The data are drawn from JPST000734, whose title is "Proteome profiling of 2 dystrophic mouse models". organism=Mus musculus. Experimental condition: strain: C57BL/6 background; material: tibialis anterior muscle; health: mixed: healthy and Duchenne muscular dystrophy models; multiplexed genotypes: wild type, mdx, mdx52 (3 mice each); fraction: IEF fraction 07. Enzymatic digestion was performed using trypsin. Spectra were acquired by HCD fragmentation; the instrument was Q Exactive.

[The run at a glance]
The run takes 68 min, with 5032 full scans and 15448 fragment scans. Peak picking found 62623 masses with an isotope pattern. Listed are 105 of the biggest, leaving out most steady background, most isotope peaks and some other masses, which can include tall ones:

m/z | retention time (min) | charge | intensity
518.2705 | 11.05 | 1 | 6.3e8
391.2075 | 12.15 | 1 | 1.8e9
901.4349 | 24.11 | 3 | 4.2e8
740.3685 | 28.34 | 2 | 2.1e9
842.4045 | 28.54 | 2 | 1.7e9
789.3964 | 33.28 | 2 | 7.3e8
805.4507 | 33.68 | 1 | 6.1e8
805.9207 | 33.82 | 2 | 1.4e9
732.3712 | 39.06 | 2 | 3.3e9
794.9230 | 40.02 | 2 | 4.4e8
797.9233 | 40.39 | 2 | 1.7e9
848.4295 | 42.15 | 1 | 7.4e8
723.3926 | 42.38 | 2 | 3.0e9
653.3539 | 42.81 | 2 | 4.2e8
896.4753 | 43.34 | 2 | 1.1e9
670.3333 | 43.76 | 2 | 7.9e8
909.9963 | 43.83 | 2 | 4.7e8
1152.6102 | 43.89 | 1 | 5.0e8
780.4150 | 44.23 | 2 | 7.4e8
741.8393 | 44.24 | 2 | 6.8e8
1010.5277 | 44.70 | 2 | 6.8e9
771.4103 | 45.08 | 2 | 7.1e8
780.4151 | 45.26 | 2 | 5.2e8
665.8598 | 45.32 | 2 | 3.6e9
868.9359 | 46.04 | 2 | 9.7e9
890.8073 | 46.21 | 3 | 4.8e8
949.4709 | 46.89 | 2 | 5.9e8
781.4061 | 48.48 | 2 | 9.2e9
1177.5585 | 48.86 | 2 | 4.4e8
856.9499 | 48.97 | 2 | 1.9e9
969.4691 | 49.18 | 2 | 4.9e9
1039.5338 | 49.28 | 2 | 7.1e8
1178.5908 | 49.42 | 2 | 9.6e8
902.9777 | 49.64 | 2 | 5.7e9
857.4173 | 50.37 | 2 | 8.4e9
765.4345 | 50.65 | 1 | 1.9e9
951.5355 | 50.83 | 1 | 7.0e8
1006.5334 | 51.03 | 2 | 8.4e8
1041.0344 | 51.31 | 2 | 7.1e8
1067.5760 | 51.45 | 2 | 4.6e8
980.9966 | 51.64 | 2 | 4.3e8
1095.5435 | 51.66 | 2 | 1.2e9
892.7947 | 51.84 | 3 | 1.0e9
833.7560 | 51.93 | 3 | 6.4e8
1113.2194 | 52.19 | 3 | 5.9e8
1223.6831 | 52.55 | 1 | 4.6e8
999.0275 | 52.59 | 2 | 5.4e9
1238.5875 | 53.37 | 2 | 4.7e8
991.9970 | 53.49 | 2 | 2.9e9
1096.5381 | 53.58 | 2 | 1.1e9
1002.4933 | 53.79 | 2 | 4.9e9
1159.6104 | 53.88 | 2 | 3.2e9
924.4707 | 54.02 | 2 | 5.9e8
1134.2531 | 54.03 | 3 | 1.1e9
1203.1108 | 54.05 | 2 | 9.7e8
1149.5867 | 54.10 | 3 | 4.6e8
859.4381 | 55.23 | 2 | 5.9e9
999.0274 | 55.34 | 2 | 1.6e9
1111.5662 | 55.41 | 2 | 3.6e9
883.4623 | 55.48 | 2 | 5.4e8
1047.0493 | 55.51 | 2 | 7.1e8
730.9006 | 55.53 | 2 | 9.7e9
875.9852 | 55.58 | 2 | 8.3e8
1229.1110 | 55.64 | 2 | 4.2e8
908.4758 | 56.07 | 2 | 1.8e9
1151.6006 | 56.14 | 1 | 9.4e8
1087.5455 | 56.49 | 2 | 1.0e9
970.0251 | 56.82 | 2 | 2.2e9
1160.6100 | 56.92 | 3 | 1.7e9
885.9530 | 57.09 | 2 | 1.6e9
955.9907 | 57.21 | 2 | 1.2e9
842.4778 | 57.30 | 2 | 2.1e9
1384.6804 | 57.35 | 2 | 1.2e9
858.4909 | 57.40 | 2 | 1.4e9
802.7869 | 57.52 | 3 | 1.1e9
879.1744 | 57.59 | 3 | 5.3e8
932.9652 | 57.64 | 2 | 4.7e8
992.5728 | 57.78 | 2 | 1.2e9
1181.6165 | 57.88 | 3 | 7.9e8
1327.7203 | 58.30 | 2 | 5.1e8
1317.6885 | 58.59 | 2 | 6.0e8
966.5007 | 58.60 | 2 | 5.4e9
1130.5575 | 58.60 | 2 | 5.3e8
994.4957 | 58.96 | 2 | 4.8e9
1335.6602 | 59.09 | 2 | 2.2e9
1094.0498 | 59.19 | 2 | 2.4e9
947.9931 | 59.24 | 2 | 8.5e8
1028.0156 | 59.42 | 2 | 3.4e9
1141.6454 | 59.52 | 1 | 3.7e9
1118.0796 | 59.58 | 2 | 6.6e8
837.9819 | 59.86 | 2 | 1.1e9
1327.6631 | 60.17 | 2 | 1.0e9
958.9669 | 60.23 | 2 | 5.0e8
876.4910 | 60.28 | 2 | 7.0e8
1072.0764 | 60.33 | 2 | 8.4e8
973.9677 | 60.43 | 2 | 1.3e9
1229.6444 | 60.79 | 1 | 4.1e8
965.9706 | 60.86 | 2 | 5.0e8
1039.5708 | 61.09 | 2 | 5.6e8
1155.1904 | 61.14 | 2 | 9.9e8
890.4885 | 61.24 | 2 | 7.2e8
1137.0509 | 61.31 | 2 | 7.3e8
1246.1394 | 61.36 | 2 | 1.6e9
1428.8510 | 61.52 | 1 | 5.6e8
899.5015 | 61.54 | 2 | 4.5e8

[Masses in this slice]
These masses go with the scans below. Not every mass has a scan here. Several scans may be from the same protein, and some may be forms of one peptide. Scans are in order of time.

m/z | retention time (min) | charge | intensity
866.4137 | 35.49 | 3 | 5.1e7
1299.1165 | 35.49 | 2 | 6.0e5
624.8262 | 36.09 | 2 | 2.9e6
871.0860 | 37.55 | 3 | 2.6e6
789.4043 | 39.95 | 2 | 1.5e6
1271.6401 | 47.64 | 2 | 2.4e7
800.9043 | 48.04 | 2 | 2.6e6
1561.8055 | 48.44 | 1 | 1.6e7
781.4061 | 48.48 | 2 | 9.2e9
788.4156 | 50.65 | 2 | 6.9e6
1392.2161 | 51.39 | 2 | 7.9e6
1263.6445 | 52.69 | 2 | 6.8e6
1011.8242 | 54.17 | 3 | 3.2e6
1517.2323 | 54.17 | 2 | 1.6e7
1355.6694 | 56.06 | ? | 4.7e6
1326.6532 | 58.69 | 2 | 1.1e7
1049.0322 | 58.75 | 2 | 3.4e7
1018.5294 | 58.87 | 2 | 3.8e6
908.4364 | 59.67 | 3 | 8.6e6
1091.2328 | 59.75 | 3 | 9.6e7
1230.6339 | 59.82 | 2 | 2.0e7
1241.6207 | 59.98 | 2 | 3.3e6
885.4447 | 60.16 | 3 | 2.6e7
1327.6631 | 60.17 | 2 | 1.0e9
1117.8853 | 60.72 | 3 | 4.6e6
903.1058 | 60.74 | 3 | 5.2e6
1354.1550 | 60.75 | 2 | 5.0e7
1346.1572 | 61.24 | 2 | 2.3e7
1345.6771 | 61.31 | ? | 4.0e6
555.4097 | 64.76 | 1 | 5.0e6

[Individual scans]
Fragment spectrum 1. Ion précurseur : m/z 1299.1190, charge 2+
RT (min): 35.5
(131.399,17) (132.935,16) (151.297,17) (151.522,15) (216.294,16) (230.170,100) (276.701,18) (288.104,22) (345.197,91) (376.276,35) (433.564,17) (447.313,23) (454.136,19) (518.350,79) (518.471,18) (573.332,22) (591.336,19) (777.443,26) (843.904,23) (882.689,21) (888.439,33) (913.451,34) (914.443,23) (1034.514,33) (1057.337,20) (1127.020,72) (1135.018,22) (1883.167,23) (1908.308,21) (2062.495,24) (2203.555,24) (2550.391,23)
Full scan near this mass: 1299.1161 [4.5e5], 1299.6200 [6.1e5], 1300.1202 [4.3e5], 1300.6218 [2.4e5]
Annotation: tag ion at 230.17, b1 at 345.20, y1 at 376.28, y2 at 447.31, y3 at 518.35, b7 at 913.45, y7 at 1034.51, y18^2 at 1127.02
Peptide call: [TMT6plex]-DGPLGEDSERYDEEEEAAK[TMT6plex]
ID confidence: 90%
Next best: n/a
Source protein: Glycogen [starch] synthase, muscle (Gys1, Q9Z1E4)

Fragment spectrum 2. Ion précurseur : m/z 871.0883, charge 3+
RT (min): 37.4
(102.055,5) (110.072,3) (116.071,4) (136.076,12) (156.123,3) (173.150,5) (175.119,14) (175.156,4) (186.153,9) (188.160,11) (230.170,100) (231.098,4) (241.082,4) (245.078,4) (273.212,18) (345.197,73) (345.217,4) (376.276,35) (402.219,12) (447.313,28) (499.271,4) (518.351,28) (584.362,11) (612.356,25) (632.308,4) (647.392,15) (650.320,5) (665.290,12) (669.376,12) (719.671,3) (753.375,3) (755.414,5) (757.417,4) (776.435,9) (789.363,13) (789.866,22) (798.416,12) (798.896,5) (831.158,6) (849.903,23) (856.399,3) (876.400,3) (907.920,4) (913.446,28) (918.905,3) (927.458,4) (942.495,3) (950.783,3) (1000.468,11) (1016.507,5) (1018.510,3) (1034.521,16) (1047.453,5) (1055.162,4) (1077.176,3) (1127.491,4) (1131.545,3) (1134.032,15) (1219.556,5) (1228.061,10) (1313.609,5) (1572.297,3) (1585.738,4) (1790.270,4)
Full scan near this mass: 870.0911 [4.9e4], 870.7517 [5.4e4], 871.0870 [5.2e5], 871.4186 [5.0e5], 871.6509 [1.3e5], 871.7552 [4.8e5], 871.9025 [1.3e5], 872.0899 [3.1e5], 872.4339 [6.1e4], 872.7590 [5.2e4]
Relative to scan 1, this peptide measures about 14.02 Da heavier. Shared peaks include that scan's b1, b7, y1, y2, y3 and y7. Shifted by that mass, divided by the ion's charge: that scan's y18^2 to 1134.03.
Annotation: immonium E at 102.06, immonium Y at 136.08, tag ion at 230.17, internal SE[Methyl] at 231.10, internal ED at 245.08, b1 at 345.20, y1 at 376.28, b2 at 402.22, y2 at 447.31, b3 at 499.27, y3 at 518.35, a4 at 584.36, b4 at 612.36, y4 at 647.39, b10^2 at 650.32, b5 at 669.38, y5 at 776.44, b12^2 at 789.36, b12^2 isotope at 789.87, b6 at 798.42, y12^2 at 849.90, b7 at 913.45, y7-18 at 1016.51, y7 at 1034.52, b16^2 at 1047.45, y8-18 at 1131.55, y18^2 at 1134.03
Peptide call: [TMT6plex]-DGPLGEDSE[Methyl]RYDEEEEAAK[TMT6plex]
ID confidence: 80%
Next best: [TMT6plex]-DGPLGEDSER[Methyl]YDEEEEAAK[TMT6plex], probability 5%
The site of the modification is ambiguous.
Source protein: Glycogen [starch] synthase, muscle (Gys1, Q9Z1E4)

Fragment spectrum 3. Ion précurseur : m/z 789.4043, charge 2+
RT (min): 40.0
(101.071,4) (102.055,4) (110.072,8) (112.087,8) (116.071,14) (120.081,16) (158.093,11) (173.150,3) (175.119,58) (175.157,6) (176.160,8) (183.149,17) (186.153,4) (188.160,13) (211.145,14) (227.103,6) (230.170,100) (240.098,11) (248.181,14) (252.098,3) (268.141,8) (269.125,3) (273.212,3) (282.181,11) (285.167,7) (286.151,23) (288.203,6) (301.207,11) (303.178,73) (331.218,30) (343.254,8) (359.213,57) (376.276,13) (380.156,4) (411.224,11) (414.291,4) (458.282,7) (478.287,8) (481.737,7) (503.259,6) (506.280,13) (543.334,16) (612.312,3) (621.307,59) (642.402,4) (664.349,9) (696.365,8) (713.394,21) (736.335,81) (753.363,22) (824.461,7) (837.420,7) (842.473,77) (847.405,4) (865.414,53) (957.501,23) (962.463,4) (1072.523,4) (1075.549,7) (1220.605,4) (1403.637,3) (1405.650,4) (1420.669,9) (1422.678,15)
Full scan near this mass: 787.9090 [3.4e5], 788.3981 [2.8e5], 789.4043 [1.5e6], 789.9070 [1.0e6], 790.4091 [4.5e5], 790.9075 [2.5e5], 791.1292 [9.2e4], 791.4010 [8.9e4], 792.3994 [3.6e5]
Annotation: -
Peptide call: not identified

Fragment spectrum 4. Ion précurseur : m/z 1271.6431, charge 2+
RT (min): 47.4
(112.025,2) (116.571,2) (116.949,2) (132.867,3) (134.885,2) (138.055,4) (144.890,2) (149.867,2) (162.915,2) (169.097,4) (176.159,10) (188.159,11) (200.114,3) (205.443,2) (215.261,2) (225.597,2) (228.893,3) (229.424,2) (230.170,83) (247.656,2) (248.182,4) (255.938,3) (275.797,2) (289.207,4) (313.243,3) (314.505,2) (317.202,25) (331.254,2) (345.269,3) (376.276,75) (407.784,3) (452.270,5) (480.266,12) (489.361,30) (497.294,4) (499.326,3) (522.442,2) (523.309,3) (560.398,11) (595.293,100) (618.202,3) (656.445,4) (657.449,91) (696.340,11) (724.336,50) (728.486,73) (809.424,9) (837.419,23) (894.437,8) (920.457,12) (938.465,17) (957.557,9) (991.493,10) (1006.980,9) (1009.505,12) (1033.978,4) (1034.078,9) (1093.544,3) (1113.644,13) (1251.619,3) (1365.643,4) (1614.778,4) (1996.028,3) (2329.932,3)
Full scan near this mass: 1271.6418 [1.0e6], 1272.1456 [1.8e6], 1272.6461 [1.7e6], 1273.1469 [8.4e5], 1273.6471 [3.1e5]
Annotation: internal AP at 169.10, tag ion at 230.17, a1 at 289.21, b1 at 317.20, y1 at 376.28, a2 at 452.27, b2 at 480.27, y2 at 489.36, y3 at 560.40, b3 at 595.29, y4 at 657.45, a4 at 696.34, b4 at 724.34, y5 at 728.49, a5 at 809.42, b5 at 837.42, b6-18 at 920.46, b6 at 938.47, y7 at 957.56, b7-18 at 991.49, b7 at 1009.51, y9 at 1113.64, b11-64 at 1365.64
Peptide call: [TMT6plex]-SYDEITAM[Oxidation]TGDGVNDAPALK[TMT6plex]
ID confidence: 99%
Next best: n/a
Source protein: Sarcoplasmic/endoplasmic reticulum calcium ATPase 1 (Atp2a1, Q8R429)

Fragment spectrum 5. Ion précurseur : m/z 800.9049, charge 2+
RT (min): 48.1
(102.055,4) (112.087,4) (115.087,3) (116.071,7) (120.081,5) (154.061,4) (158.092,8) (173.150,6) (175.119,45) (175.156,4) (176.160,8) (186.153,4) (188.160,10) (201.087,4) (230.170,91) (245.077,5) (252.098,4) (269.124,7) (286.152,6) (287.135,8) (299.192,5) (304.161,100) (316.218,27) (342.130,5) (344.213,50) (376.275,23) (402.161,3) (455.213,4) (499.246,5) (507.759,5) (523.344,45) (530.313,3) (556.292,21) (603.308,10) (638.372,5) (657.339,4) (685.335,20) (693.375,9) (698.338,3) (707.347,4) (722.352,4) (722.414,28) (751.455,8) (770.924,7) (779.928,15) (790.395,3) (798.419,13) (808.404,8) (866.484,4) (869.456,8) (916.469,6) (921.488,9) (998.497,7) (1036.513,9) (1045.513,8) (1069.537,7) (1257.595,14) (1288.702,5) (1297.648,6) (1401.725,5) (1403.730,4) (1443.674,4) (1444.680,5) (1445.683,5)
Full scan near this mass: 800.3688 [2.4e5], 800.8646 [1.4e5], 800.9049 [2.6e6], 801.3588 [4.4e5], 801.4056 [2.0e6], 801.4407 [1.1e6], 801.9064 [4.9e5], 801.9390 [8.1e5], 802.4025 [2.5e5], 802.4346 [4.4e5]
Annotation: immonium E at 102.06, immonium R-17 at 112.09, y1-17 at 158.09, y1 at 175.12, internal AE at 201.09, tag ion at 230.17, internal DE at 245.08, y2-18 at 286.15, y2-17 at 287.14, y2 at 304.16, a1 at 316.22, internal PDE at 342.13, b1 at 344.21, y3-17 at 402.16, internal PDEL at 455.21, b3 at 556.29, y5 at 603.31, a4 at 657.34, b4 at 685.34, b5 at 798.42, b6 at 869.46, y8 at 916.47, b7 at 998.50, y9 at 1045.51, b8 at 1069.54, y11 at 1257.60, b10 at 1297.65
Peptide call: [TMT6plex]-NPDELAEALDER
ID confidence: 99%
Next best: n/a
Source protein: PDZ domain-containing protein GIPC1 (Gipc1, Q9Z0G0)

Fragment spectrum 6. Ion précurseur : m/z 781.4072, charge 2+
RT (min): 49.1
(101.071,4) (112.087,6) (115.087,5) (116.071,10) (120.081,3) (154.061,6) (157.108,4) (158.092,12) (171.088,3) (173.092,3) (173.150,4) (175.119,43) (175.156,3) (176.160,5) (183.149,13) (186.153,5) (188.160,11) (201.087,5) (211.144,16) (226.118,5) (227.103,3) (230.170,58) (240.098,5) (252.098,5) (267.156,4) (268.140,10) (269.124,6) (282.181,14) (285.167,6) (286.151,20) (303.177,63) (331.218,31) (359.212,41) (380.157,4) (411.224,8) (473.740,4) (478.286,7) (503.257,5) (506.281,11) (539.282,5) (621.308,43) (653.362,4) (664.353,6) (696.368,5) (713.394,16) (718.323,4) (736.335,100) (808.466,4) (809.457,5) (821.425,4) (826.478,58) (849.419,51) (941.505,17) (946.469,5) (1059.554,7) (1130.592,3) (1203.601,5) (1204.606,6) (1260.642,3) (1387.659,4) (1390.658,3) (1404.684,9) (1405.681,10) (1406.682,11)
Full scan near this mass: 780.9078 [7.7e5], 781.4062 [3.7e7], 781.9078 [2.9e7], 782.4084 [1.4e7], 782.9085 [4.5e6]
Annotation: immonium Q at 101.07, immonium R-17 at 112.09, immonium F at 120.08, y1-18 at 157.11, y1-17 at 158.09, internal AE-28 at 173.09, y1 at 175.12, internal LP-28 at 183.15, internal AE at 201.09, internal LP at 211.14, tag ion at 230.17, internal PLA at 282.18, y2-18 at 285.17, y2-17 at 286.15, y2 at 303.18, a1 at 331.22, b1 at 359.21, internal PLAE at 411.22, a2 at 478.29, y4 at 503.26, b2 at 506.28, internal PLAEQ at 539.28, b3 at 621.31, y6-17 at 696.37, y6 at 713.39, b4-18 at 718.32, b4 at 736.34, y7-18 at 808.47, y7-17 at 809.46, a5 at 821.43, y7 at 826.48, b5 at 849.42, y8 at 941.51, b6 at 946.47, b7 at 1059.55, b8 at 1130.59, y10 at 1203.60, y10 isotope at 1204.61
Peptide call: [TMT6plex]-EFDDLPLAEQR
ID confidence: 99%
Next best: n/a
Source protein: Sarcoplasmic/endoplasmic reticulum calcium ATPase 1 (Atp2a1, Q8R429)

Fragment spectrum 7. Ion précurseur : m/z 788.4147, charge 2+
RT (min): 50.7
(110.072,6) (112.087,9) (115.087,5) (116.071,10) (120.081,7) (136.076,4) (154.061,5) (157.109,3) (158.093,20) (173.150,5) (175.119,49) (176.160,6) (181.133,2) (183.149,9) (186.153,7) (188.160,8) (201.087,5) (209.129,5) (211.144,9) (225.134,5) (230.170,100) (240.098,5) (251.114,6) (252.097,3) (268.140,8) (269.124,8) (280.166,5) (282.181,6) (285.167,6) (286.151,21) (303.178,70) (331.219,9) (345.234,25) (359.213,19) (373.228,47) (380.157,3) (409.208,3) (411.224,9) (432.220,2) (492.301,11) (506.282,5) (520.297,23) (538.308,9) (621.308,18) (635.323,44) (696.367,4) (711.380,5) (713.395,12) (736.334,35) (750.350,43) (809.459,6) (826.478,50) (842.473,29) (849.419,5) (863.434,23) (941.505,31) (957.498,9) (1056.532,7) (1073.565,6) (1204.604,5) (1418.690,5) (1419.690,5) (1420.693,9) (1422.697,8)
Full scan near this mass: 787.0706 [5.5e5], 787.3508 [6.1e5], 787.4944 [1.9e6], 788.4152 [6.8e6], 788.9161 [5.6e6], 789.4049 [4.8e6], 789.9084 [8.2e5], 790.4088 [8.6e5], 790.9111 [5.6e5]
Against scan 6, the neutral mass is about 14.02 Da heavier. The peaks in common include scan 6's y1, y2, y6, y7 and y8. Shifted by that mass: scan 6's b1 to 373.23, b2 to 520.30, b3 to 635.32, b4 to 750.35, b5 to 863.43.
Annotation: immonium R-17 at 112.09, immonium F at 120.08, y1-18 at 157.11, y1-17 at 158.09, y1 at 175.12, internal LP-28 at 183.15, internal AE at 201.09, internal LP at 211.14, tag ion at 230.17, internal PLA at 282.18, y2-18 at 285.17, y2-17 at 286.15, y2 at 303.18, a1 at 345.23, b1 at 373.23, internal PLAE at 411.22, y3 at 432.22, a2 at 492.30, b2 at 520.30, b3 at 635.32, y6-17 at 696.37, y6 at 713.40, b4 at 750.35, y7-17 at 809.46, y7 at 826.48, b5 at 863.43, y8 at 941.51, y9 at 1056.53, b7 at 1073.57
Peptide call: [TMT6plex]-E[Methyl]FDDLPLAEQR
ID confidence: 90%
Next best: n/a
Source protein: Sarcoplasmic/endoplasmic reticulum calcium ATPase 1 (Atp2a1, Q8R429)

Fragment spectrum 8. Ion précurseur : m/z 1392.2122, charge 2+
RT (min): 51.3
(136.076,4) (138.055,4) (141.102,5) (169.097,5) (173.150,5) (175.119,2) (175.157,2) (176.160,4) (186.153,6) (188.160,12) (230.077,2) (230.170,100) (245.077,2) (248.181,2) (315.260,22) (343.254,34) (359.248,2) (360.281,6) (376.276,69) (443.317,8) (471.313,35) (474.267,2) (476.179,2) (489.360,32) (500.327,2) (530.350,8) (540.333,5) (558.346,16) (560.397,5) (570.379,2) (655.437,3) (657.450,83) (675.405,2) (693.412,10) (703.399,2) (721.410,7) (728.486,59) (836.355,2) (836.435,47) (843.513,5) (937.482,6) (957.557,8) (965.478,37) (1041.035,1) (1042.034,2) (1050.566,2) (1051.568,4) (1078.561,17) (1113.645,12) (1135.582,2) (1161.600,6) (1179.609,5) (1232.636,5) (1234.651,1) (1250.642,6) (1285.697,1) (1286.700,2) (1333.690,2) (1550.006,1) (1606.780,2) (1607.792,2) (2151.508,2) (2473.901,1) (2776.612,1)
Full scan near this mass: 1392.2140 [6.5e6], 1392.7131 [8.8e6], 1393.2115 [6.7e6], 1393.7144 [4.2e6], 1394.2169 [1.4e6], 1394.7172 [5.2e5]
Compared with scan 4, the neutral mass is about 241.14 Da heavier. Recurring here: scan 4's y1, y2, y3, y4, y5, y7 and y9. Moved by the same mass: that scan's b1 to 558.35 (b3 here), b2 to 721.41 (b4 here), b3 to 836.44 (b5 here), b4 to 965.48 (b6 here), b5 to 1078.56 (b7 here).
Annotation: immonium Y at 136.08, internal AP-28 at 141.10, internal AP at 169.10, internal ND at 230.08, tag ion at 230.17, internal DE at 245.08, a1 at 315.26, b1 at 343.25, y1-17 at 359.25, y1 at 376.28, a2 at 443.32, b2 at 471.31, y2 at 489.36, a3 at 530.35, b3-18 at 540.33, b3 at 558.35, y3 at 560.40, y4 at 657.45, a4 at 693.41, b4-18 at 703.40, b4 at 721.41, y5 at 728.49, b5 at 836.44, y6 at 843.51, a6 at 937.48, y7 at 957.56, b6 at 965.48, a7 at 1050.57, b7 at 1078.56, y9 at 1113.65, b8-18 at 1161.60, b8 at 1179.61, b9-18 at 1232.64, b9 at 1250.64, y11 at 1285.70, y11 isotope at 1286.70, b10-64 at 1333.69, b13-64 at 1606.78, b13-64 isotope at 1607.79
Peptide call: [TMT6plex]-LQSYDEITAM[Oxidation]TGDGVNDAPALK[TMT6plex]
ID confidence: 99%
Next best: n/a
Source protein: Sarcoplasmic/endoplasmic reticulum calcium ATPase 1 (Atp2a1, Q8R429)

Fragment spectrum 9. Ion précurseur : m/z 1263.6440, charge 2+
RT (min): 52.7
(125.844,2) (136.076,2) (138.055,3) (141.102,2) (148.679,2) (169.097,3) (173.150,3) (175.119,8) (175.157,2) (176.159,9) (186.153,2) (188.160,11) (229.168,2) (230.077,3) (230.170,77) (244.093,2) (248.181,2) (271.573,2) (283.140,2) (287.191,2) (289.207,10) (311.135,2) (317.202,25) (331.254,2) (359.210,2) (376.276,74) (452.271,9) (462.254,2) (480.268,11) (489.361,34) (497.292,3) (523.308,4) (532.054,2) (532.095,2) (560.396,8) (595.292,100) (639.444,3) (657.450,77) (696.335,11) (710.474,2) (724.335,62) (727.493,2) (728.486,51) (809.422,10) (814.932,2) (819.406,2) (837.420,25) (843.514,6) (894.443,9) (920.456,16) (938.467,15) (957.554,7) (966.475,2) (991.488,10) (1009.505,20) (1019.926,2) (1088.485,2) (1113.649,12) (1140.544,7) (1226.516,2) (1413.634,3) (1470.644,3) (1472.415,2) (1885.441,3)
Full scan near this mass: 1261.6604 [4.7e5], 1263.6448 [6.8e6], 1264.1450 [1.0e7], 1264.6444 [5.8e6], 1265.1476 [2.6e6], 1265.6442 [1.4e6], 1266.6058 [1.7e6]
Compared with scan 4, this peptide measures about 16.00 Da lighter. Shared peaks include that scan's b7, y1, y2, y3, y4, y5, y7 and y9.
Annotation: immonium Y at 136.08, internal AP-28 at 141.10, internal AP at 169.10, internal ND at 230.08, tag ion at 230.17, a1 at 289.21, b1 at 317.20, y1 at 376.28, a2 at 452.27, b2-18 at 462.25, b2 at 480.27, y2 at 489.36, y3 at 560.40, b3 at 595.29, y4 at 657.45, a4 at 696.34, b4 at 724.34, y5 at 728.49, a5 at 809.42, b5-18 at 819.41, b5 at 837.42, y6 at 843.51, b6-18 at 920.46, b6 at 938.47, y7 at 957.55, b7-18 at 991.49, b7 at 1009.51, y9 at 1113.65, b8 at 1140.54, b11 at 1413.63
Peptide call: [TMT6plex]-SYDEITAMTGDGVNDAPALK[TMT6plex]
ID confidence: 99%
Next best: n/a
Source protein: Sarcoplasmic/endoplasmic reticulum calcium ATPase 1 (Atp2a1, Q8R429)

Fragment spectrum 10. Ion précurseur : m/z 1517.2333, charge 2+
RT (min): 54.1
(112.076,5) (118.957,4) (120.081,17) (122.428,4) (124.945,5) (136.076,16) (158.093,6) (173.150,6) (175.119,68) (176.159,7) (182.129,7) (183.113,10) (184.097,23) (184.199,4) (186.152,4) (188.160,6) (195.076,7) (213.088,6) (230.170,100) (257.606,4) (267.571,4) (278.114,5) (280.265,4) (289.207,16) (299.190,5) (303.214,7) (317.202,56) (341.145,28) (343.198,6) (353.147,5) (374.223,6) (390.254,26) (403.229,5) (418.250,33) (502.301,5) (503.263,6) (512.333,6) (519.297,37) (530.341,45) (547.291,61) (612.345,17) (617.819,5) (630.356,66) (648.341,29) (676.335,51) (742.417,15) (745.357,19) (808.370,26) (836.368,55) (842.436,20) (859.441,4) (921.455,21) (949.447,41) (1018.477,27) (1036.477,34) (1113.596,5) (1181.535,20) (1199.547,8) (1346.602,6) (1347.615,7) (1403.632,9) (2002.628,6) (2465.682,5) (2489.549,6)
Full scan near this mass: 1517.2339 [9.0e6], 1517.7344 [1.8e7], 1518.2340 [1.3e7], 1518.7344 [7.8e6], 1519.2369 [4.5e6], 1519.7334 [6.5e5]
Annotation: immonium F at 120.08, immonium Y at 136.08, y1-17 at 158.09, y1 at 175.12, internal PD at 213.09, tag ion at 230.17, a1 at 289.21, b1 at 317.20, internal PDQ at 341.15, a2 at 390.25, y2 at 403.23, b2 at 418.25, y3 at 502.30, a3 at 519.30, b3 at 547.29, y4-18 at 612.35, y4 at 630.36, a4 at 648.34, b4 at 676.34, a5 at 808.37, b5 at 836.37, y6 at 842.44, a6 at 921.46, b6 at 949.45, b7-18 at 1018.48, b7 at 1036.48, y9 at 1113.60, b8-18 at 1181.54, b8 at 1199.55, b9 at 1346.60, b9 isotope at 1347.62, b10 at 1403.63
Peptide call: [TMT6plex]-STEEC[Carbamidomethyl]LSYFGVSETTGLTPDQVK[Succinyl]R
ID confidence: 85%
Next best: none of these, probability 15%
Source protein: Sarcoplasmic/endoplasmic reticulum calcium ATPase 1 (Atp2a1, Q8R429)

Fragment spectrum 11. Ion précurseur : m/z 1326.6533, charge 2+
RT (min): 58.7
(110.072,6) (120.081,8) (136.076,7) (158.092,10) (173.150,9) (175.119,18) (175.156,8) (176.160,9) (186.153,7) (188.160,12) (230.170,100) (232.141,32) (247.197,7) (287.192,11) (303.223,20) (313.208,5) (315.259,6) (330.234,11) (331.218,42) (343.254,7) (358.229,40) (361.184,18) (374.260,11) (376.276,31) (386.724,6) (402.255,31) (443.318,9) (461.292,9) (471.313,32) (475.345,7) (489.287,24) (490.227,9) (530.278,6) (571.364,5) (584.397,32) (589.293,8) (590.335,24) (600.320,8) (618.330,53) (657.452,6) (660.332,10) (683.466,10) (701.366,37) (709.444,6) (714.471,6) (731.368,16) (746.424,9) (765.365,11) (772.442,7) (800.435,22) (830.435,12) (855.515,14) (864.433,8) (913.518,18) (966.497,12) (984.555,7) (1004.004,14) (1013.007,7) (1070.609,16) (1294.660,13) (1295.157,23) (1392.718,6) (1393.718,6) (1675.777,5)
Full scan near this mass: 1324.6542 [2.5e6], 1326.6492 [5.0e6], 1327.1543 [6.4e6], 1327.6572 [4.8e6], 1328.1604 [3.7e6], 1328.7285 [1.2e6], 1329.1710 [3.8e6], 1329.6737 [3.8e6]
Annotation: immonium F at 120.08, y1-17 at 158.09, y1 at 175.12, tag ion at 230.17, y2 at 232.14, a1 at 303.22, b1 at 331.22, y3 at 361.18, a2 at 374.26, b2 at 402.26, a3 at 461.29, b3 at 489.29, y4 at 490.23, y5 at 589.29, a4 at 590.34, b4-18 at 600.32, b4 at 618.33, y6 at 660.33, b5-64 at 701.37, y7 at 731.37, b5 at 765.37, b6-64 at 800.44, y8 at 830.44, b6 at 864.43, b7-64 at 913.52, b8-64 at 984.56, p-64^2 at 1294.66, p-64^2 isotope at 1295.16, y13 at 1392.72, y13 isotope at 1393.72
Peptide call: [TMT6plex]-TASEM[Oxidation]VLADD[Dehydrated]NFSTIVAAVEEGR
ID confidence: 45%
Next best: [TMT6plex]-TASEM[Oxidation]VLAD[Dehydrated]DNFSTIVAAVEEGR, probability 45%; none of these, probability 10%
The site of the modification is ambiguous.
Source protein: Sarcoplasmic/endoplasmic reticulum calcium ATPase 1 (Atp2a1, Q8R429) (or a close relative)

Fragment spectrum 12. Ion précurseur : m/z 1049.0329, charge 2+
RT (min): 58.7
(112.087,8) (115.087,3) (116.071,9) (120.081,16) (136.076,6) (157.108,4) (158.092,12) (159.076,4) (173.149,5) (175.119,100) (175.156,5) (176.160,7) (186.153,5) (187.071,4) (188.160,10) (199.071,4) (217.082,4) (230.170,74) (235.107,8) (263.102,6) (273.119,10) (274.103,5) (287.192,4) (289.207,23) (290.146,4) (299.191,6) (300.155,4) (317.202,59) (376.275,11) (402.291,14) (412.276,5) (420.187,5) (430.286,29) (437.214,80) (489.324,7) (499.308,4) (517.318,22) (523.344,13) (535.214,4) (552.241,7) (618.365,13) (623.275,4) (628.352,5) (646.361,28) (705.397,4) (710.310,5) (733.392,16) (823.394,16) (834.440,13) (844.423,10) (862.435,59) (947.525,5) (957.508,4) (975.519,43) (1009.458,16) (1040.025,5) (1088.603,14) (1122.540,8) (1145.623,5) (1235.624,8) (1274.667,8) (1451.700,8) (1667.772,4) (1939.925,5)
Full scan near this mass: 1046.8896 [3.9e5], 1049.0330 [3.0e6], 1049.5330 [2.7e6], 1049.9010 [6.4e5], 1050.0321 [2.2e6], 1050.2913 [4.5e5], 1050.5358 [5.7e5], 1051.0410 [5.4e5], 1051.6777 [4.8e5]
Annotation: immonium R-17 at 112.09, immonium F at 120.08, y1-18 at 157.11, y1-17 at 158.09, internal SA at 159.08, y1 at 175.12, internal GE at 187.07, internal SE-18 at 199.07, internal SE at 217.08, tag ion at 230.17, internal DF-28 at 235.11, internal DF at 263.10, y2-17 at 273.12, internal SAD at 274.10, a1 at 289.21, y2 at 290.15, internal IGE at 300.16, b1 at 317.20, a2 at 402.29, b2-18 at 412.28, y3-17 at 420.19, b2 at 430.29, y3 at 437.21, a3 at 489.32, b3-18 at 499.31, b3 at 517.32, y4-17 at 535.21, y4 at 552.24, a4 at 618.37, y5 at 623.28, b4-18 at 628.35, b4 at 646.36, a5 at 705.40, y6 at 710.31, b5 at 733.39, y7 at 823.39, a6 at 834.44, b6-18 at 844.42, b6 at 862.44, a7 at 947.53, b7-18 at 957.51, b7 at 975.52, y9 at 1009.46, p-18^2 at 1040.03, b8 at 1088.60, y10 at 1122.54, b9 at 1145.62, y11 at 1235.62, b10 at 1274.67, y13 at 1451.70, y15 at 1667.77
Peptide call: [TMT6plex]-SLSESELIGELSADFDR
ID confidence: 99%
Next best: n/a
Source protein: Calpastatin (Cast, P51125)

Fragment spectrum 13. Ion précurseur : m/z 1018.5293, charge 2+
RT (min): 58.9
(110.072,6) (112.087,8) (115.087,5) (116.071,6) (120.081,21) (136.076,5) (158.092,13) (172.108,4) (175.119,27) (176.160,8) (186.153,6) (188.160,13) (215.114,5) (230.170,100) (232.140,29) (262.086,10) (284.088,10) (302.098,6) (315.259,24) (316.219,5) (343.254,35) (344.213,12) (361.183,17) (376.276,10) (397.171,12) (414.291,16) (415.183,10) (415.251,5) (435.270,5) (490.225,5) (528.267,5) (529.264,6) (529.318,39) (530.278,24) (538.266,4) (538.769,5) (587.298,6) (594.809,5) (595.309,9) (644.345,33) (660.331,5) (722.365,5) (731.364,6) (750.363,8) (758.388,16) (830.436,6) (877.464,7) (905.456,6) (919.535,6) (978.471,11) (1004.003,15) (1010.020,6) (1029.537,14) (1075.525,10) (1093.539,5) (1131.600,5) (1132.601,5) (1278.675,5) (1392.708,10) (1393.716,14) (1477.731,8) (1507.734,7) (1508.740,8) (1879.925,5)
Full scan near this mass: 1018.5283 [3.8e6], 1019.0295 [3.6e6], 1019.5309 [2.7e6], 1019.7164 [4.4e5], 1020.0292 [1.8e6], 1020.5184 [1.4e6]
Annotation: immonium R-17 at 112.09, immonium F at 120.08, y1-17 at 158.09, y1 at 175.12, y2-17 at 215.11, tag ion at 230.17, y2 at 232.14, internal ADD at 302.10, a1 at 315.26, b1 at 343.25, y3 at 361.18, b2 at 414.29, internal VEEG at 415.18, y4 at 490.23, b3 at 529.32, b4 at 644.35, y6 at 660.33, y7 at 731.36, b5 at 758.39, y8 at 830.44, a6 at 877.46, b6 at 905.46, p-17^2 at 1010.02, b8-18 at 1075.53, b8 at 1093.54, y11 at 1131.60, y11 isotope at 1132.60, y12 at 1278.68, y13 at 1392.71, y13 isotope at 1393.72, y14 at 1507.73, y14 isotope at 1508.74
Peptide call: [TMT6plex]-LADDNFSTIVAAVEEGR
ID confidence: 99%
Next best: n/a
Source protein: Sarcoplasmic/endoplasmic reticulum calcium ATPase 1 (Atp2a1, Q8R429) (or a close relative)

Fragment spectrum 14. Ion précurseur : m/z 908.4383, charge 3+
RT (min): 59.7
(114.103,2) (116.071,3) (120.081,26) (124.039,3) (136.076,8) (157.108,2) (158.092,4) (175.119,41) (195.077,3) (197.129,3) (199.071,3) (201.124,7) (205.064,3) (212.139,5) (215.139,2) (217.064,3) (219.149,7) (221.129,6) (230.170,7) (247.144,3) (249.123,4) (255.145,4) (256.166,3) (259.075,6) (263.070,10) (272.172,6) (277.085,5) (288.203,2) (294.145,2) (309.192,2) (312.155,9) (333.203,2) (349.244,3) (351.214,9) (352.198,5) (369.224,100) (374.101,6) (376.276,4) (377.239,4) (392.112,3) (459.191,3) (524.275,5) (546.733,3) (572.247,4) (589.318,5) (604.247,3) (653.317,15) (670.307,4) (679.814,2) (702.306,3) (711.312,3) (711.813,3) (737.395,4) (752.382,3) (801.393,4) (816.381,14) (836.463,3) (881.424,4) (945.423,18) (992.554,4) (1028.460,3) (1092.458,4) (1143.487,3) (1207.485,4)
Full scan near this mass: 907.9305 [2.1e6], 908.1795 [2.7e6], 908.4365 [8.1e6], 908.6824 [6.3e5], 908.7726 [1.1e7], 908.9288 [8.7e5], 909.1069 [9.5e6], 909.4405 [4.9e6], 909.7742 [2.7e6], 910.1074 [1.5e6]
Annotation: immonium F at 120.08, immonium Y at 136.08, y1-18 at 157.11, y1-17 at 158.09, y1 at 175.12, internal LT-18 at 197.13, internal GM[Oxidation] at 205.06, internal LT at 215.14, internal FV-28 at 219.15, internal TF-28 at 221.13, tag ion at 230.17, internal FV at 247.14, internal TF at 249.12, y2-17 at 255.15, internal VGV at 256.17, y2 at 272.17, a1 at 349.24, y3-18 at 351.21, y3-17 at 352.20, y3 at 369.22, b1 at 377.24, y7-64 at 737.40, y7 at 801.39, y8-64 at 836.46, y10-64 at 992.55, b6 at 1092.46, b7 at 1207.49
Peptide call: [TMT6plex]-FM[Dioxidation]EYEMDLTFVGVVGM[Oxidation]LDPPR
ID confidence: 25%
Next best: [TMT6plex]-FMEYEM[Dioxidation]DLTFVGVVGM[Oxidation]LDPPR, probability 15%; none of these, probability 60%
The site of the modification is ambiguous.
Source protein: Sarcoplasmic/endoplasmic reticulum calcium ATPase 1 (Atp2a1, Q8R429), if the peptide is right

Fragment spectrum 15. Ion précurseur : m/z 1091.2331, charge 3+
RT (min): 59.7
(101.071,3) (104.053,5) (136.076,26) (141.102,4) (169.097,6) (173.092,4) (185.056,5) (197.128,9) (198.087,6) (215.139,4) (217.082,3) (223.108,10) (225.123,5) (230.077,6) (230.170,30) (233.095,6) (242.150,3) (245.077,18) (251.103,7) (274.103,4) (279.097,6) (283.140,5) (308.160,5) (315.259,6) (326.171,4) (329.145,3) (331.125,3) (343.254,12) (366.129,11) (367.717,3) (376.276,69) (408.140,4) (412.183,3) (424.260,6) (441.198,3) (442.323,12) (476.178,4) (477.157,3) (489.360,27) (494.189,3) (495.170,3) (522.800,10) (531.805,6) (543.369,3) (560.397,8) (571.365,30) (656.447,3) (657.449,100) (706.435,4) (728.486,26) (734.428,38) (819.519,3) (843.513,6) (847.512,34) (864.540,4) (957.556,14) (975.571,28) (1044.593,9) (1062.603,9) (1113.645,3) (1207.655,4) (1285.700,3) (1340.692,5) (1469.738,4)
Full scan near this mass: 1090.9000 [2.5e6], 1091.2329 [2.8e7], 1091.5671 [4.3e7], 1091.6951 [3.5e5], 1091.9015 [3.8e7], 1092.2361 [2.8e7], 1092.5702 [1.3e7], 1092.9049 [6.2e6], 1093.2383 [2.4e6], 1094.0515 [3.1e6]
Relative to scan 9, the neutral mass is about 745.40 Da heavier. Shared peaks include that scan's y1, y2, y3, y4, y5, y6, y7 and y9. Shifted by that mass: that scan's b1 to 1062.60 (b7 here), b3 to 1340.69 (b9 here), b4 to 1469.74 (b10 here).
Annotation: immonium Q at 101.07, immonium M at 104.05, immonium Y at 136.08, internal AP-28 at 141.10, internal AP at 169.10, internal TA at 173.09, internal IT-18 at 197.13, internal IT at 215.14, internal DE-28 at 217.08, internal SY-28 at 223.11, internal ND at 230.08, tag ion at 230.17, internal MT at 233.10, internal LQ at 242.15, internal DE at 245.08, internal SY at 251.10, internal TGD at 274.10, internal YD at 279.10, a1 at 315.26, internal VND at 329.15, internal TGDG at 331.13, b1 at 343.25, internal SYD at 366.13, y1 at 376.28, internal YDE at 408.14, b2 at 442.32, y2 at 489.36, internal QSYD at 494.19, internal SYDE at 495.17, a3 at 543.37, y3 at 560.40, b3 at 571.37, y4 at 657.45, a4 at 706.44, y5 at 728.49, b4 at 734.43, a5 at 819.52, y6 at 843.51, b5 at 847.51, y7 at 957.56, b6 at 975.57, b7-18 at 1044.59, b7 at 1062.60, y9 at 1113.65, b8-18 at 1207.66, y11 at 1285.70, b9 at 1340.69, b10 at 1469.74
Peptide call: [TMT6plex]-IVEYLQSYDEITAMTGDGVNDAPALK[TMT6plex]
ID confidence: 99%
Next best: n/a
Source protein: Sarcoplasmic/endoplasmic reticulum calcium ATPase 1 (Atp2a1, Q8R429)

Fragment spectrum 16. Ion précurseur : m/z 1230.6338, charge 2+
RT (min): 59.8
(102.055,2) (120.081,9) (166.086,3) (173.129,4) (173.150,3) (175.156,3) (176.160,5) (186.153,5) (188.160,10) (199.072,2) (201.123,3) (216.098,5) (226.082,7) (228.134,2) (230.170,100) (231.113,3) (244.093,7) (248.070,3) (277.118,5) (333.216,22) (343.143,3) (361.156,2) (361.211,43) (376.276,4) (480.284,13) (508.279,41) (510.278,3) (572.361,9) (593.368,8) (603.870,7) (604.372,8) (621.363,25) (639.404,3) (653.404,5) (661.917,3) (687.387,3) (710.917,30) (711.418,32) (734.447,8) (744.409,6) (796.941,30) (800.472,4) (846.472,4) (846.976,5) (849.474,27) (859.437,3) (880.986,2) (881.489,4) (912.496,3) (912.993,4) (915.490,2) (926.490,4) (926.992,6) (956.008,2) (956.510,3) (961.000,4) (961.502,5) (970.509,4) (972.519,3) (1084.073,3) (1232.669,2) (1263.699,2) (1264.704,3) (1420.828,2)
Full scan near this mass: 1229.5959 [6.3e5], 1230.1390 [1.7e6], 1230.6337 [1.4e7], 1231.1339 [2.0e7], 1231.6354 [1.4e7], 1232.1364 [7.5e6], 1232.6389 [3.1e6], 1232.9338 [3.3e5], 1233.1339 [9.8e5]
Annotation: immonium E at 102.06, immonium F at 120.08, y1 at 166.09, internal SL-28 at 173.13, internal SL at 201.12, internal NE-28 at 216.10, internal NE-18 at 226.08, internal LN at 228.13, tag ion at 230.17, internal NE at 244.09, internal C[Carbamidomethyl]S at 248.07, y2-18 at 277.12, a1 at 333.22, internal C[Carbamidomethyl]SL-18 at 343.14, internal C[Carbamidomethyl]SL at 361.16, b1 at 361.21, a2 at 480.28, b2 at 508.28, internal DK[TMT6plex]V at 572.36, a3 at 593.37, b3 at 621.36, internal DK[TMT6plex]VD at 687.39, b8^2 at 710.92, b8^2 isotope at 711.42, b4 at 734.45, b10^2 at 796.94, b11^2 at 846.47, b11^2 isotope at 846.98, b5 at 849.47, b12^2 at 926.49, b12^2 isotope at 926.99, b13-18^2 at 961.00, b13-17^2 at 961.50, b8 at 1420.83
Peptide call: [TMT6plex]-MFIIDK[TMT6plex]VDGDVC[Carbamidomethyl]SLNEF
ID confidence: 99%
Next best: n/a
Source protein: Sarcoplasmic/endoplasmic reticulum calcium ATPase 1 (Atp2a1, Q8R429)

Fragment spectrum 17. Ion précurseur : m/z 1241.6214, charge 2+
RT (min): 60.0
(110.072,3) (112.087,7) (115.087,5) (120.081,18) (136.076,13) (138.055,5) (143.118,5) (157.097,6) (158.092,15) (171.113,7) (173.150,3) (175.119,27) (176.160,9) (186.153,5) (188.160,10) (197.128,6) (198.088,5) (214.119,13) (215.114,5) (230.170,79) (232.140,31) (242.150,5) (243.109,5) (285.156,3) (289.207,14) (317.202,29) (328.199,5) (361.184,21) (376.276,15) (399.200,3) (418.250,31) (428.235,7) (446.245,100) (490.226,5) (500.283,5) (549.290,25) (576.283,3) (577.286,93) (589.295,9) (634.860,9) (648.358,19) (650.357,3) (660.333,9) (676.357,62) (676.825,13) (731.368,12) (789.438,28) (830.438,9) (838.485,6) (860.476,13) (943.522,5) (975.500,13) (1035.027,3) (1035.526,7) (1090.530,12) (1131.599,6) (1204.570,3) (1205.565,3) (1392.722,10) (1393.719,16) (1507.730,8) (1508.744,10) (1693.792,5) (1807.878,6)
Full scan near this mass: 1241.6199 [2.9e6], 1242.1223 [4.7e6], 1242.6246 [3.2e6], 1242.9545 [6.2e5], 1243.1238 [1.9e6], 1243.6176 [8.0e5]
Relative to scan 13, this peptide measures about 446.18 Da heavier. Recurring here: that scan's y3, y4, y6, y7, y8, y11, y13 and y14. Shifted by that mass: scan 13's b1 to 789.44 (b5 here), b2 to 860.48 (b6 here), b3 to 975.50 (b7 here), b4 to 1090.53 (b8 here), b5 to 1204.57 (b9 here).
Annotation: immonium R-17 at 112.09, immonium F at 120.08, internal VA-28 at 143.12, y1-17 at 158.09, internal VA at 171.11, y1 at 175.12, y2-17 at 215.11, tag ion at 230.17, y2 at 232.14, internal VAA at 242.15, a1 at 289.21, b1 at 317.20, y3 at 361.18, a2 at 418.25, b2-18 at 428.24, b2 at 446.25, y4 at 490.23, a3 at 549.29, b3 at 577.29, y5 at 589.30, a4 at 648.36, y6 at 660.33, b4 at 676.36, y7 at 731.37, b5 at 789.44, y8 at 830.44, b6 at 860.48, y9 at 943.52, b7 at 975.50, b8 at 1090.53, y11 at 1131.60, b9 at 1204.57, b9 isotope at 1205.57, y13 at 1392.72, y13 isotope at 1393.72, y14 at 1507.73, y14 isotope at 1508.74, y16 at 1693.79
Peptide call: [TMT6plex]-SEMVLADDNFSTIVAAVEEGR
ID confidence: 99%
Next best: n/a
Source protein: Sarcoplasmic/endoplasmic reticulum calcium ATPase 1 (Atp2a1, Q8R429) (or a close relative)

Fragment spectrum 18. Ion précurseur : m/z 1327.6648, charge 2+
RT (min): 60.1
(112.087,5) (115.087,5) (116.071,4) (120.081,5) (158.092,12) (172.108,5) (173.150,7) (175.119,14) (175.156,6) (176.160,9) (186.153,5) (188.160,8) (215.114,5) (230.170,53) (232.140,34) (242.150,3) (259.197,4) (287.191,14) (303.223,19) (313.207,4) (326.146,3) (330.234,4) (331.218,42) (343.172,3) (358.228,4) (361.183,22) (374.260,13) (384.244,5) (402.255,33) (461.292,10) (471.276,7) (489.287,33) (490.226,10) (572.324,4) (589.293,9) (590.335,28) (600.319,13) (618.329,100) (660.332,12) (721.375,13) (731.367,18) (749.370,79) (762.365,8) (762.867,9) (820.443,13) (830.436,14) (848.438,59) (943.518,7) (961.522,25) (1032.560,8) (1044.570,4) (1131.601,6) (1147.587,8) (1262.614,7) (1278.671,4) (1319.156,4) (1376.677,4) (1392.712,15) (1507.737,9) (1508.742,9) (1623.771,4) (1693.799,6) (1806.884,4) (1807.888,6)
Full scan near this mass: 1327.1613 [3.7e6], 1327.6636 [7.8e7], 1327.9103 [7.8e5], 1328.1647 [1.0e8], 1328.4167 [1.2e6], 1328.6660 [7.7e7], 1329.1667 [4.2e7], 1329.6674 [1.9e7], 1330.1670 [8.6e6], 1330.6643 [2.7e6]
Against scan 17, the neutral mass is about 172.09 Da heavier. The peaks in common include that scan's y6, y7, y8, y9, y11, y13, y14 and y16. Shifted by that mass: scan 17's b1 to 489.29 (b3 here), b2 to 618.33 (b4 here), b3 to 749.37 (b5 here), b4 to 848.44 (b6 here), b5 to 961.52 (b7 here).
Annotation: immonium R-17 at 112.09, immonium F at 120.08, y1-17 at 158.09, y1 at 175.12, y2-17 at 215.11, tag ion at 230.17, y2 at 232.14, internal VAA at 242.15, a1 at 303.22, b1 at 331.22, y3-18 at 343.17, y3 at 361.18, a2 at 374.26, b2-18 at 384.24, b2 at 402.26, a3 at 461.29, b3-18 at 471.28, b3 at 489.29, y4 at 490.23, y5 at 589.29, a4 at 590.34, b4-18 at 600.32, b4 at 618.33, y6 at 660.33, a5 at 721.38, y7 at 731.37, b5 at 749.37, a6 at 820.44, y8 at 830.44, b6 at 848.44, y9 at 943.52, b7 at 961.52, b8 at 1032.56, y10 at 1044.57, y11 at 1131.60, b9 at 1147.59, b10 at 1262.61, y12 at 1278.67, p-17^2 at 1319.16, y13 at 1392.71, y14 at 1507.74, y14 isotope at 1508.74, y16 at 1693.80, y17 at 1806.88, y17 isotope at 1807.89
Peptide call: [TMT6plex]-TASEMVLADDNFSTIVAAVEEGR
ID confidence: 99%
Next best: n/a
Source protein: Sarcoplasmic/endoplasmic reticulum calcium ATPase 1 (Atp2a1, Q8R429) (or a close relative)

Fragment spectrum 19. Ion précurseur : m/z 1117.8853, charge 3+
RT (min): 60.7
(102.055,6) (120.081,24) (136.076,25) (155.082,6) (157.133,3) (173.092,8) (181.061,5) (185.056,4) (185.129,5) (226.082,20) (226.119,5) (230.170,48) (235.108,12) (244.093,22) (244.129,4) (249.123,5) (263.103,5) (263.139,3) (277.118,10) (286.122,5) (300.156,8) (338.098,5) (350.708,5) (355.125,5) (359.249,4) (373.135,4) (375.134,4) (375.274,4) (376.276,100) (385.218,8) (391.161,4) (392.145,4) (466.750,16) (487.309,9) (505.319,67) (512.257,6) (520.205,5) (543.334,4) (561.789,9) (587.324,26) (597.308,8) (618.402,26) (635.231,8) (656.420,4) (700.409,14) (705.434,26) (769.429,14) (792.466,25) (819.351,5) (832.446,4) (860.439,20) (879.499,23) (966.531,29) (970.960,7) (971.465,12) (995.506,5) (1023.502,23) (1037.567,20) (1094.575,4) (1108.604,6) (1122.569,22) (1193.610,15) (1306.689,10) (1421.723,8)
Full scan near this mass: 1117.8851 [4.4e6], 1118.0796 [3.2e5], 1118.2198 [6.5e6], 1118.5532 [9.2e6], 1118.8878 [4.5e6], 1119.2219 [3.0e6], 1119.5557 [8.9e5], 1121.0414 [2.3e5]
Annotation: immonium E at 102.06, immonium F at 120.08, immonium Y at 136.08, internal AT-18 at 155.08, internal AL-28 at 157.13, internal AT at 173.09, internal AL at 185.13, internal EN-18 at 226.08, internal ATA-18 at 226.12, tag ion at 230.17, internal DF-28 at 235.11, internal EN at 244.09, internal ATA at 244.13, internal FE-28 at 249.12, internal DF at 263.10, internal YV at 263.14, internal FE at 277.12, internal ALD at 300.16, b3^2 at 350.71, internal ENE-18 at 355.13, y1-17 at 359.25, internal ENE at 373.14, internal NEM at 375.13, y1 at 376.28, internal FEN at 391.16, internal DFE at 392.15, y2-18 at 487.31, y2 at 505.32, b5^2 at 512.26, internal FENE at 520.21, b6^2 at 561.79, b2 at 587.32, b7^2 at 597.31, y3 at 618.40, b3 at 700.41, y4 at 705.43, y5 at 792.47, a4 at 832.45, b4 at 860.44, y6 at 879.50, y7 at 966.53, b13^2 at 970.96, b13^2 isotope at 971.47, a5 at 995.51, b5 at 1023.50, y8 at 1037.57, a6 at 1094.58, y9 at 1108.60, b6 at 1122.57, b7 at 1193.61, b8 at 1306.69, b9 at 1421.72
Peptide call: [TMT6plex]-EK[Succinyl]LC[Carbamidomethyl]YVALDFENEMATAASSSSLEK[TMT6plex]
ID confidence: 90%
Next best: n/a
Source protein: Actin, alpha skeletal muscle (Acta1, P68134) (or a close relative)

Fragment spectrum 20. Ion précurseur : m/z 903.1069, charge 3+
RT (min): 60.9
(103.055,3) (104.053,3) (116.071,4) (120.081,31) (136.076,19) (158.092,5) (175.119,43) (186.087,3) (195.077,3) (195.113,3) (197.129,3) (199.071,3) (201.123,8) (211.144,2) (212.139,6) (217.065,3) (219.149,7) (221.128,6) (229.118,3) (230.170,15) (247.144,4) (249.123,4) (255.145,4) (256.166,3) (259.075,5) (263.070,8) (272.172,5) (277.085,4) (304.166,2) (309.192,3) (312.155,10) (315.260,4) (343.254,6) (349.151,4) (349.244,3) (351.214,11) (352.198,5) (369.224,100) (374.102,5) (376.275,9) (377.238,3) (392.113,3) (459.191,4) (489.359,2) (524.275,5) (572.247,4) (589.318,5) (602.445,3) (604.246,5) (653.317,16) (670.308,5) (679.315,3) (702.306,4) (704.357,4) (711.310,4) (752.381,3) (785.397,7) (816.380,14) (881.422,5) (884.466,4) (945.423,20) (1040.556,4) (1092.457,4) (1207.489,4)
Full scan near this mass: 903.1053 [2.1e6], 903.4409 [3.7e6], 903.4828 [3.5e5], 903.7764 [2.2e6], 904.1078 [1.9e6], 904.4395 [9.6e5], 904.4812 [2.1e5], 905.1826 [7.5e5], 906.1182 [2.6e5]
Annotation: immonium M at 104.05, immonium F at 120.08, immonium Y at 136.08, y1-17 at 158.09, y1 at 175.12, internal PP at 195.11, internal DL-28 at 201.12, internal FV-28 at 219.15, internal TF-28 at 221.13, internal DL at 229.12, tag ion at 230.17, internal FV at 247.14, internal TF at 249.12, y2-17 at 255.15, internal VGV at 256.17, internal M[Oxidation]E-18 at 259.08, internal M[Oxidation]D at 263.07, y2 at 272.17, internal M[Oxidation]E at 277.09, internal FVG at 304.17, a1 at 349.24, y3-18 at 351.21, y3-17 at 352.20, y3 at 369.22, internal EM[Oxidation]D-18 at 374.10, b1 at 377.24, internal EM[Oxidation]D at 392.11, b2 at 524.28, b3-64 at 589.32, b3 at 653.32, b4-64 at 752.38, y7 at 785.40, b4 at 816.38, b5-64 at 881.42, y8 at 884.47, b5 at 945.42, y10 at 1040.56, b6 at 1092.46, b7 at 1207.49
Peptide call: [TMT6plex]-FM[Oxidation]EYEM[Oxidation]DLTFVGVVGMLDPPR
ID confidence: 99%
Next best: n/a
Source protein: Sarcoplasmic/endoplasmic reticulum calcium ATPase 1 (Atp2a1, Q8R429)

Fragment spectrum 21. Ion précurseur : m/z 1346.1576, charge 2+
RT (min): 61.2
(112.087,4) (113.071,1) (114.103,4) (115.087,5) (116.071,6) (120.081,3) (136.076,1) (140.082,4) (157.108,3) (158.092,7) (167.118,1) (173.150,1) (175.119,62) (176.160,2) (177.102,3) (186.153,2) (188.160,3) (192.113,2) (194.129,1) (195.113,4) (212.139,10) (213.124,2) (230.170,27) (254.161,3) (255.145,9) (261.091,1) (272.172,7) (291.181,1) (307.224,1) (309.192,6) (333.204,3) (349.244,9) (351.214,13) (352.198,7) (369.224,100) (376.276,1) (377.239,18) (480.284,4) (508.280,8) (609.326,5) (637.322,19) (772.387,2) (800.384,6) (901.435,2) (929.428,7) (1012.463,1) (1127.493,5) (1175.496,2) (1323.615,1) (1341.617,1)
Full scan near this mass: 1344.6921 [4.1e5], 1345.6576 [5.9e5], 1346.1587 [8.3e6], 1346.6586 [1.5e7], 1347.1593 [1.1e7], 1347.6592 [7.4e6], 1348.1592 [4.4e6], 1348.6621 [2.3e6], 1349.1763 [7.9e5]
Compared with scan 20, the neutral mass is about 16.00 Da lighter. Recurring here: scan 20's b1, y1, y2 and y3. Moved by the same mass: scan 20's b2 to 508.28, b3 to 637.32, b4 to 800.38, b5 to 929.43.
Annotation: immonium R-17 at 112.09, immonium F at 120.08, immonium Y at 136.08, y1-18 at 157.11, y1-17 at 158.09, internal PP-28 at 167.12, y1 at 175.12, internal PP at 195.11, tag ion at 230.17, y2-18 at 254.16, y2-17 at 255.15, internal ME at 261.09, y2 at 272.17, a1 at 349.24, y3-18 at 351.21, y3-17 at 352.20, y3 at 369.22, b1 at 377.24, a2 at 480.28, b2 at 508.28, a3 at 609.33, b3 at 637.32, a4 at 772.39, b4 at 800.38, a5 at 901.44, b5 at 929.43, b7 at 1175.50
Peptide call: [TMT6plex]-FMEYEMDLTFVGVVGM[Oxidation]LDPPR
ID confidence: 85%
Next best: [TMT6plex]-FMEYEM[Oxidation]DLTFVGVVGMLDPPR, probability 5%
The site of the modification is ambiguous.
Source protein: Sarcoplasmic/endoplasmic reticulum calcium ATPase 1 (Atp2a1, Q8R429)

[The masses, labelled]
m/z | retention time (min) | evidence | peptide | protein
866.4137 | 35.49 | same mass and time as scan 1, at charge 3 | [TMT6plex]-DGPLGEDSERYDEEEEAAK[TMT6plex] | Gys1
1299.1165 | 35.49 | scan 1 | [TMT6plex]-DGPLGEDSERYDEEEEAAK[TMT6plex] | Gys1
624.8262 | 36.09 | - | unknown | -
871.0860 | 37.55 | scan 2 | [TMT6plex]-DGPLGEDSE[Methyl]RYDEEEEAAK[TMT6plex] (site uncertain) | Gys1
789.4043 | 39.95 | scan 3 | unknown | -
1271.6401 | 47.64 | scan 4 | [TMT6plex]-SYDEITAM[Oxidation]TGDGVNDAPALK[TMT6plex] | Atp2a1
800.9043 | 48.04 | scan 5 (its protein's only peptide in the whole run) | [TMT6plex]-NPDELAEALDER | Gipc1 (rests on one peptide)
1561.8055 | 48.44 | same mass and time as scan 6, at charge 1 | [TMT6plex]-EFDDLPLAEQR | Atp2a1
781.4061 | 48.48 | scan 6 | [TMT6plex]-EFDDLPLAEQR | Atp2a1
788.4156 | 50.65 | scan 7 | [TMT6plex]-E[Methyl]FDDLPLAEQR | Atp2a1
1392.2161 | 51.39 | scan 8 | [TMT6plex]-LQSYDEITAM[Oxidation]TGDGVNDAPALK[TMT6plex] | Atp2a1
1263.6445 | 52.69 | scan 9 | [TMT6plex]-SYDEITAMTGDGVNDAPALK[TMT6plex] | Atp2a1
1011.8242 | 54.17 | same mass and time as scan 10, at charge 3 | [TMT6plex]-STEEC[Carbamidomethyl]LSYFGVSETTGLTPDQVK[Succinyl]R | Atp2a1
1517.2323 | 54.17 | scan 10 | [TMT6plex]-STEEC[Carbamidomethyl]LSYFGVSETTGLTPDQVK[Succinyl]R | Atp2a1
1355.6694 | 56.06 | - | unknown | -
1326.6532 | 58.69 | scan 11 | [TMT6plex]-TASEM[Oxidation]VLADD[Dehydrated]NFSTIVAAVEEGR (site uncertain) | Atp2a1 (or a close relative)
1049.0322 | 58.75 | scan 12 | [TMT6plex]-SLSESELIGELSADFDR | Cast
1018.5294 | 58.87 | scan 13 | [TMT6plex]-LADDNFSTIVAAVEEGR | Atp2a1 (or a close relative)
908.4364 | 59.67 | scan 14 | [TMT6plex]-FM[Dioxidation]EYEMDLTFVGVVGM[Oxidation]LDPPR (only a guess) | Atp2a1, if the peptide is right
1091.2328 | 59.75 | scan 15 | [TMT6plex]-IVEYLQSYDEITAMTGDGVNDAPALK[TMT6plex] | Atp2a1
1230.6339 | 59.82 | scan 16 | [TMT6plex]-MFIIDK[TMT6plex]VDGDVC[Carbamidomethyl]SLNEF | Atp2a1
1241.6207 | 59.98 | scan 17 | [TMT6plex]-SEMVLADDNFSTIVAAVEEGR | Atp2a1 (or a close relative)
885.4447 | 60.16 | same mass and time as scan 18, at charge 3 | [TMT6plex]-TASEMVLADDNFSTIVAAVEEGR | Atp2a1 (or a close relative)
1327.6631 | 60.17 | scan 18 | [TMT6plex]-TASEMVLADDNFSTIVAAVEEGR | Atp2a1 (or a close relative)
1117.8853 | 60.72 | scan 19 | [TMT6plex]-EK[Succinyl]LC[Carbamidomethyl]YVALDFENEMATAASSSSLEK[TMT6plex] | Acta1 (or a close relative)
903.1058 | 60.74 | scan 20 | [TMT6plex]-FM[Oxidation]EYEM[Oxidation]DLTFVGVVGMLDPPR | Atp2a1
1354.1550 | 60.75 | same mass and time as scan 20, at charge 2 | [TMT6plex]-FM[Oxidation]EYEM[Oxidation]DLTFVGVVGMLDPPR | Atp2a1
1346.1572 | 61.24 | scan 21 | [TMT6plex]-FMEYEMDLTFVGVVGM[Oxidation]LDPPR (site uncertain) | Atp2a1
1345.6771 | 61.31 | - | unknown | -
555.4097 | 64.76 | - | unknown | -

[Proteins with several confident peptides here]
- Scans 4, 6, 7, 8, 9, 10, 11, 13, 15, 16, 17, 18, 20 and 21: 10 peptides of Sarcoplasmic/endoplasmic reticulum calcium ATPase 1 (Atp2a1, Q8R429). These scans cover residues 8-31, 366-382, 584-604, 657-667, 687-712 and 729-751 of its 994 residues. 3 of the peptides could also come from a close relative. Scan 14 may belong here too.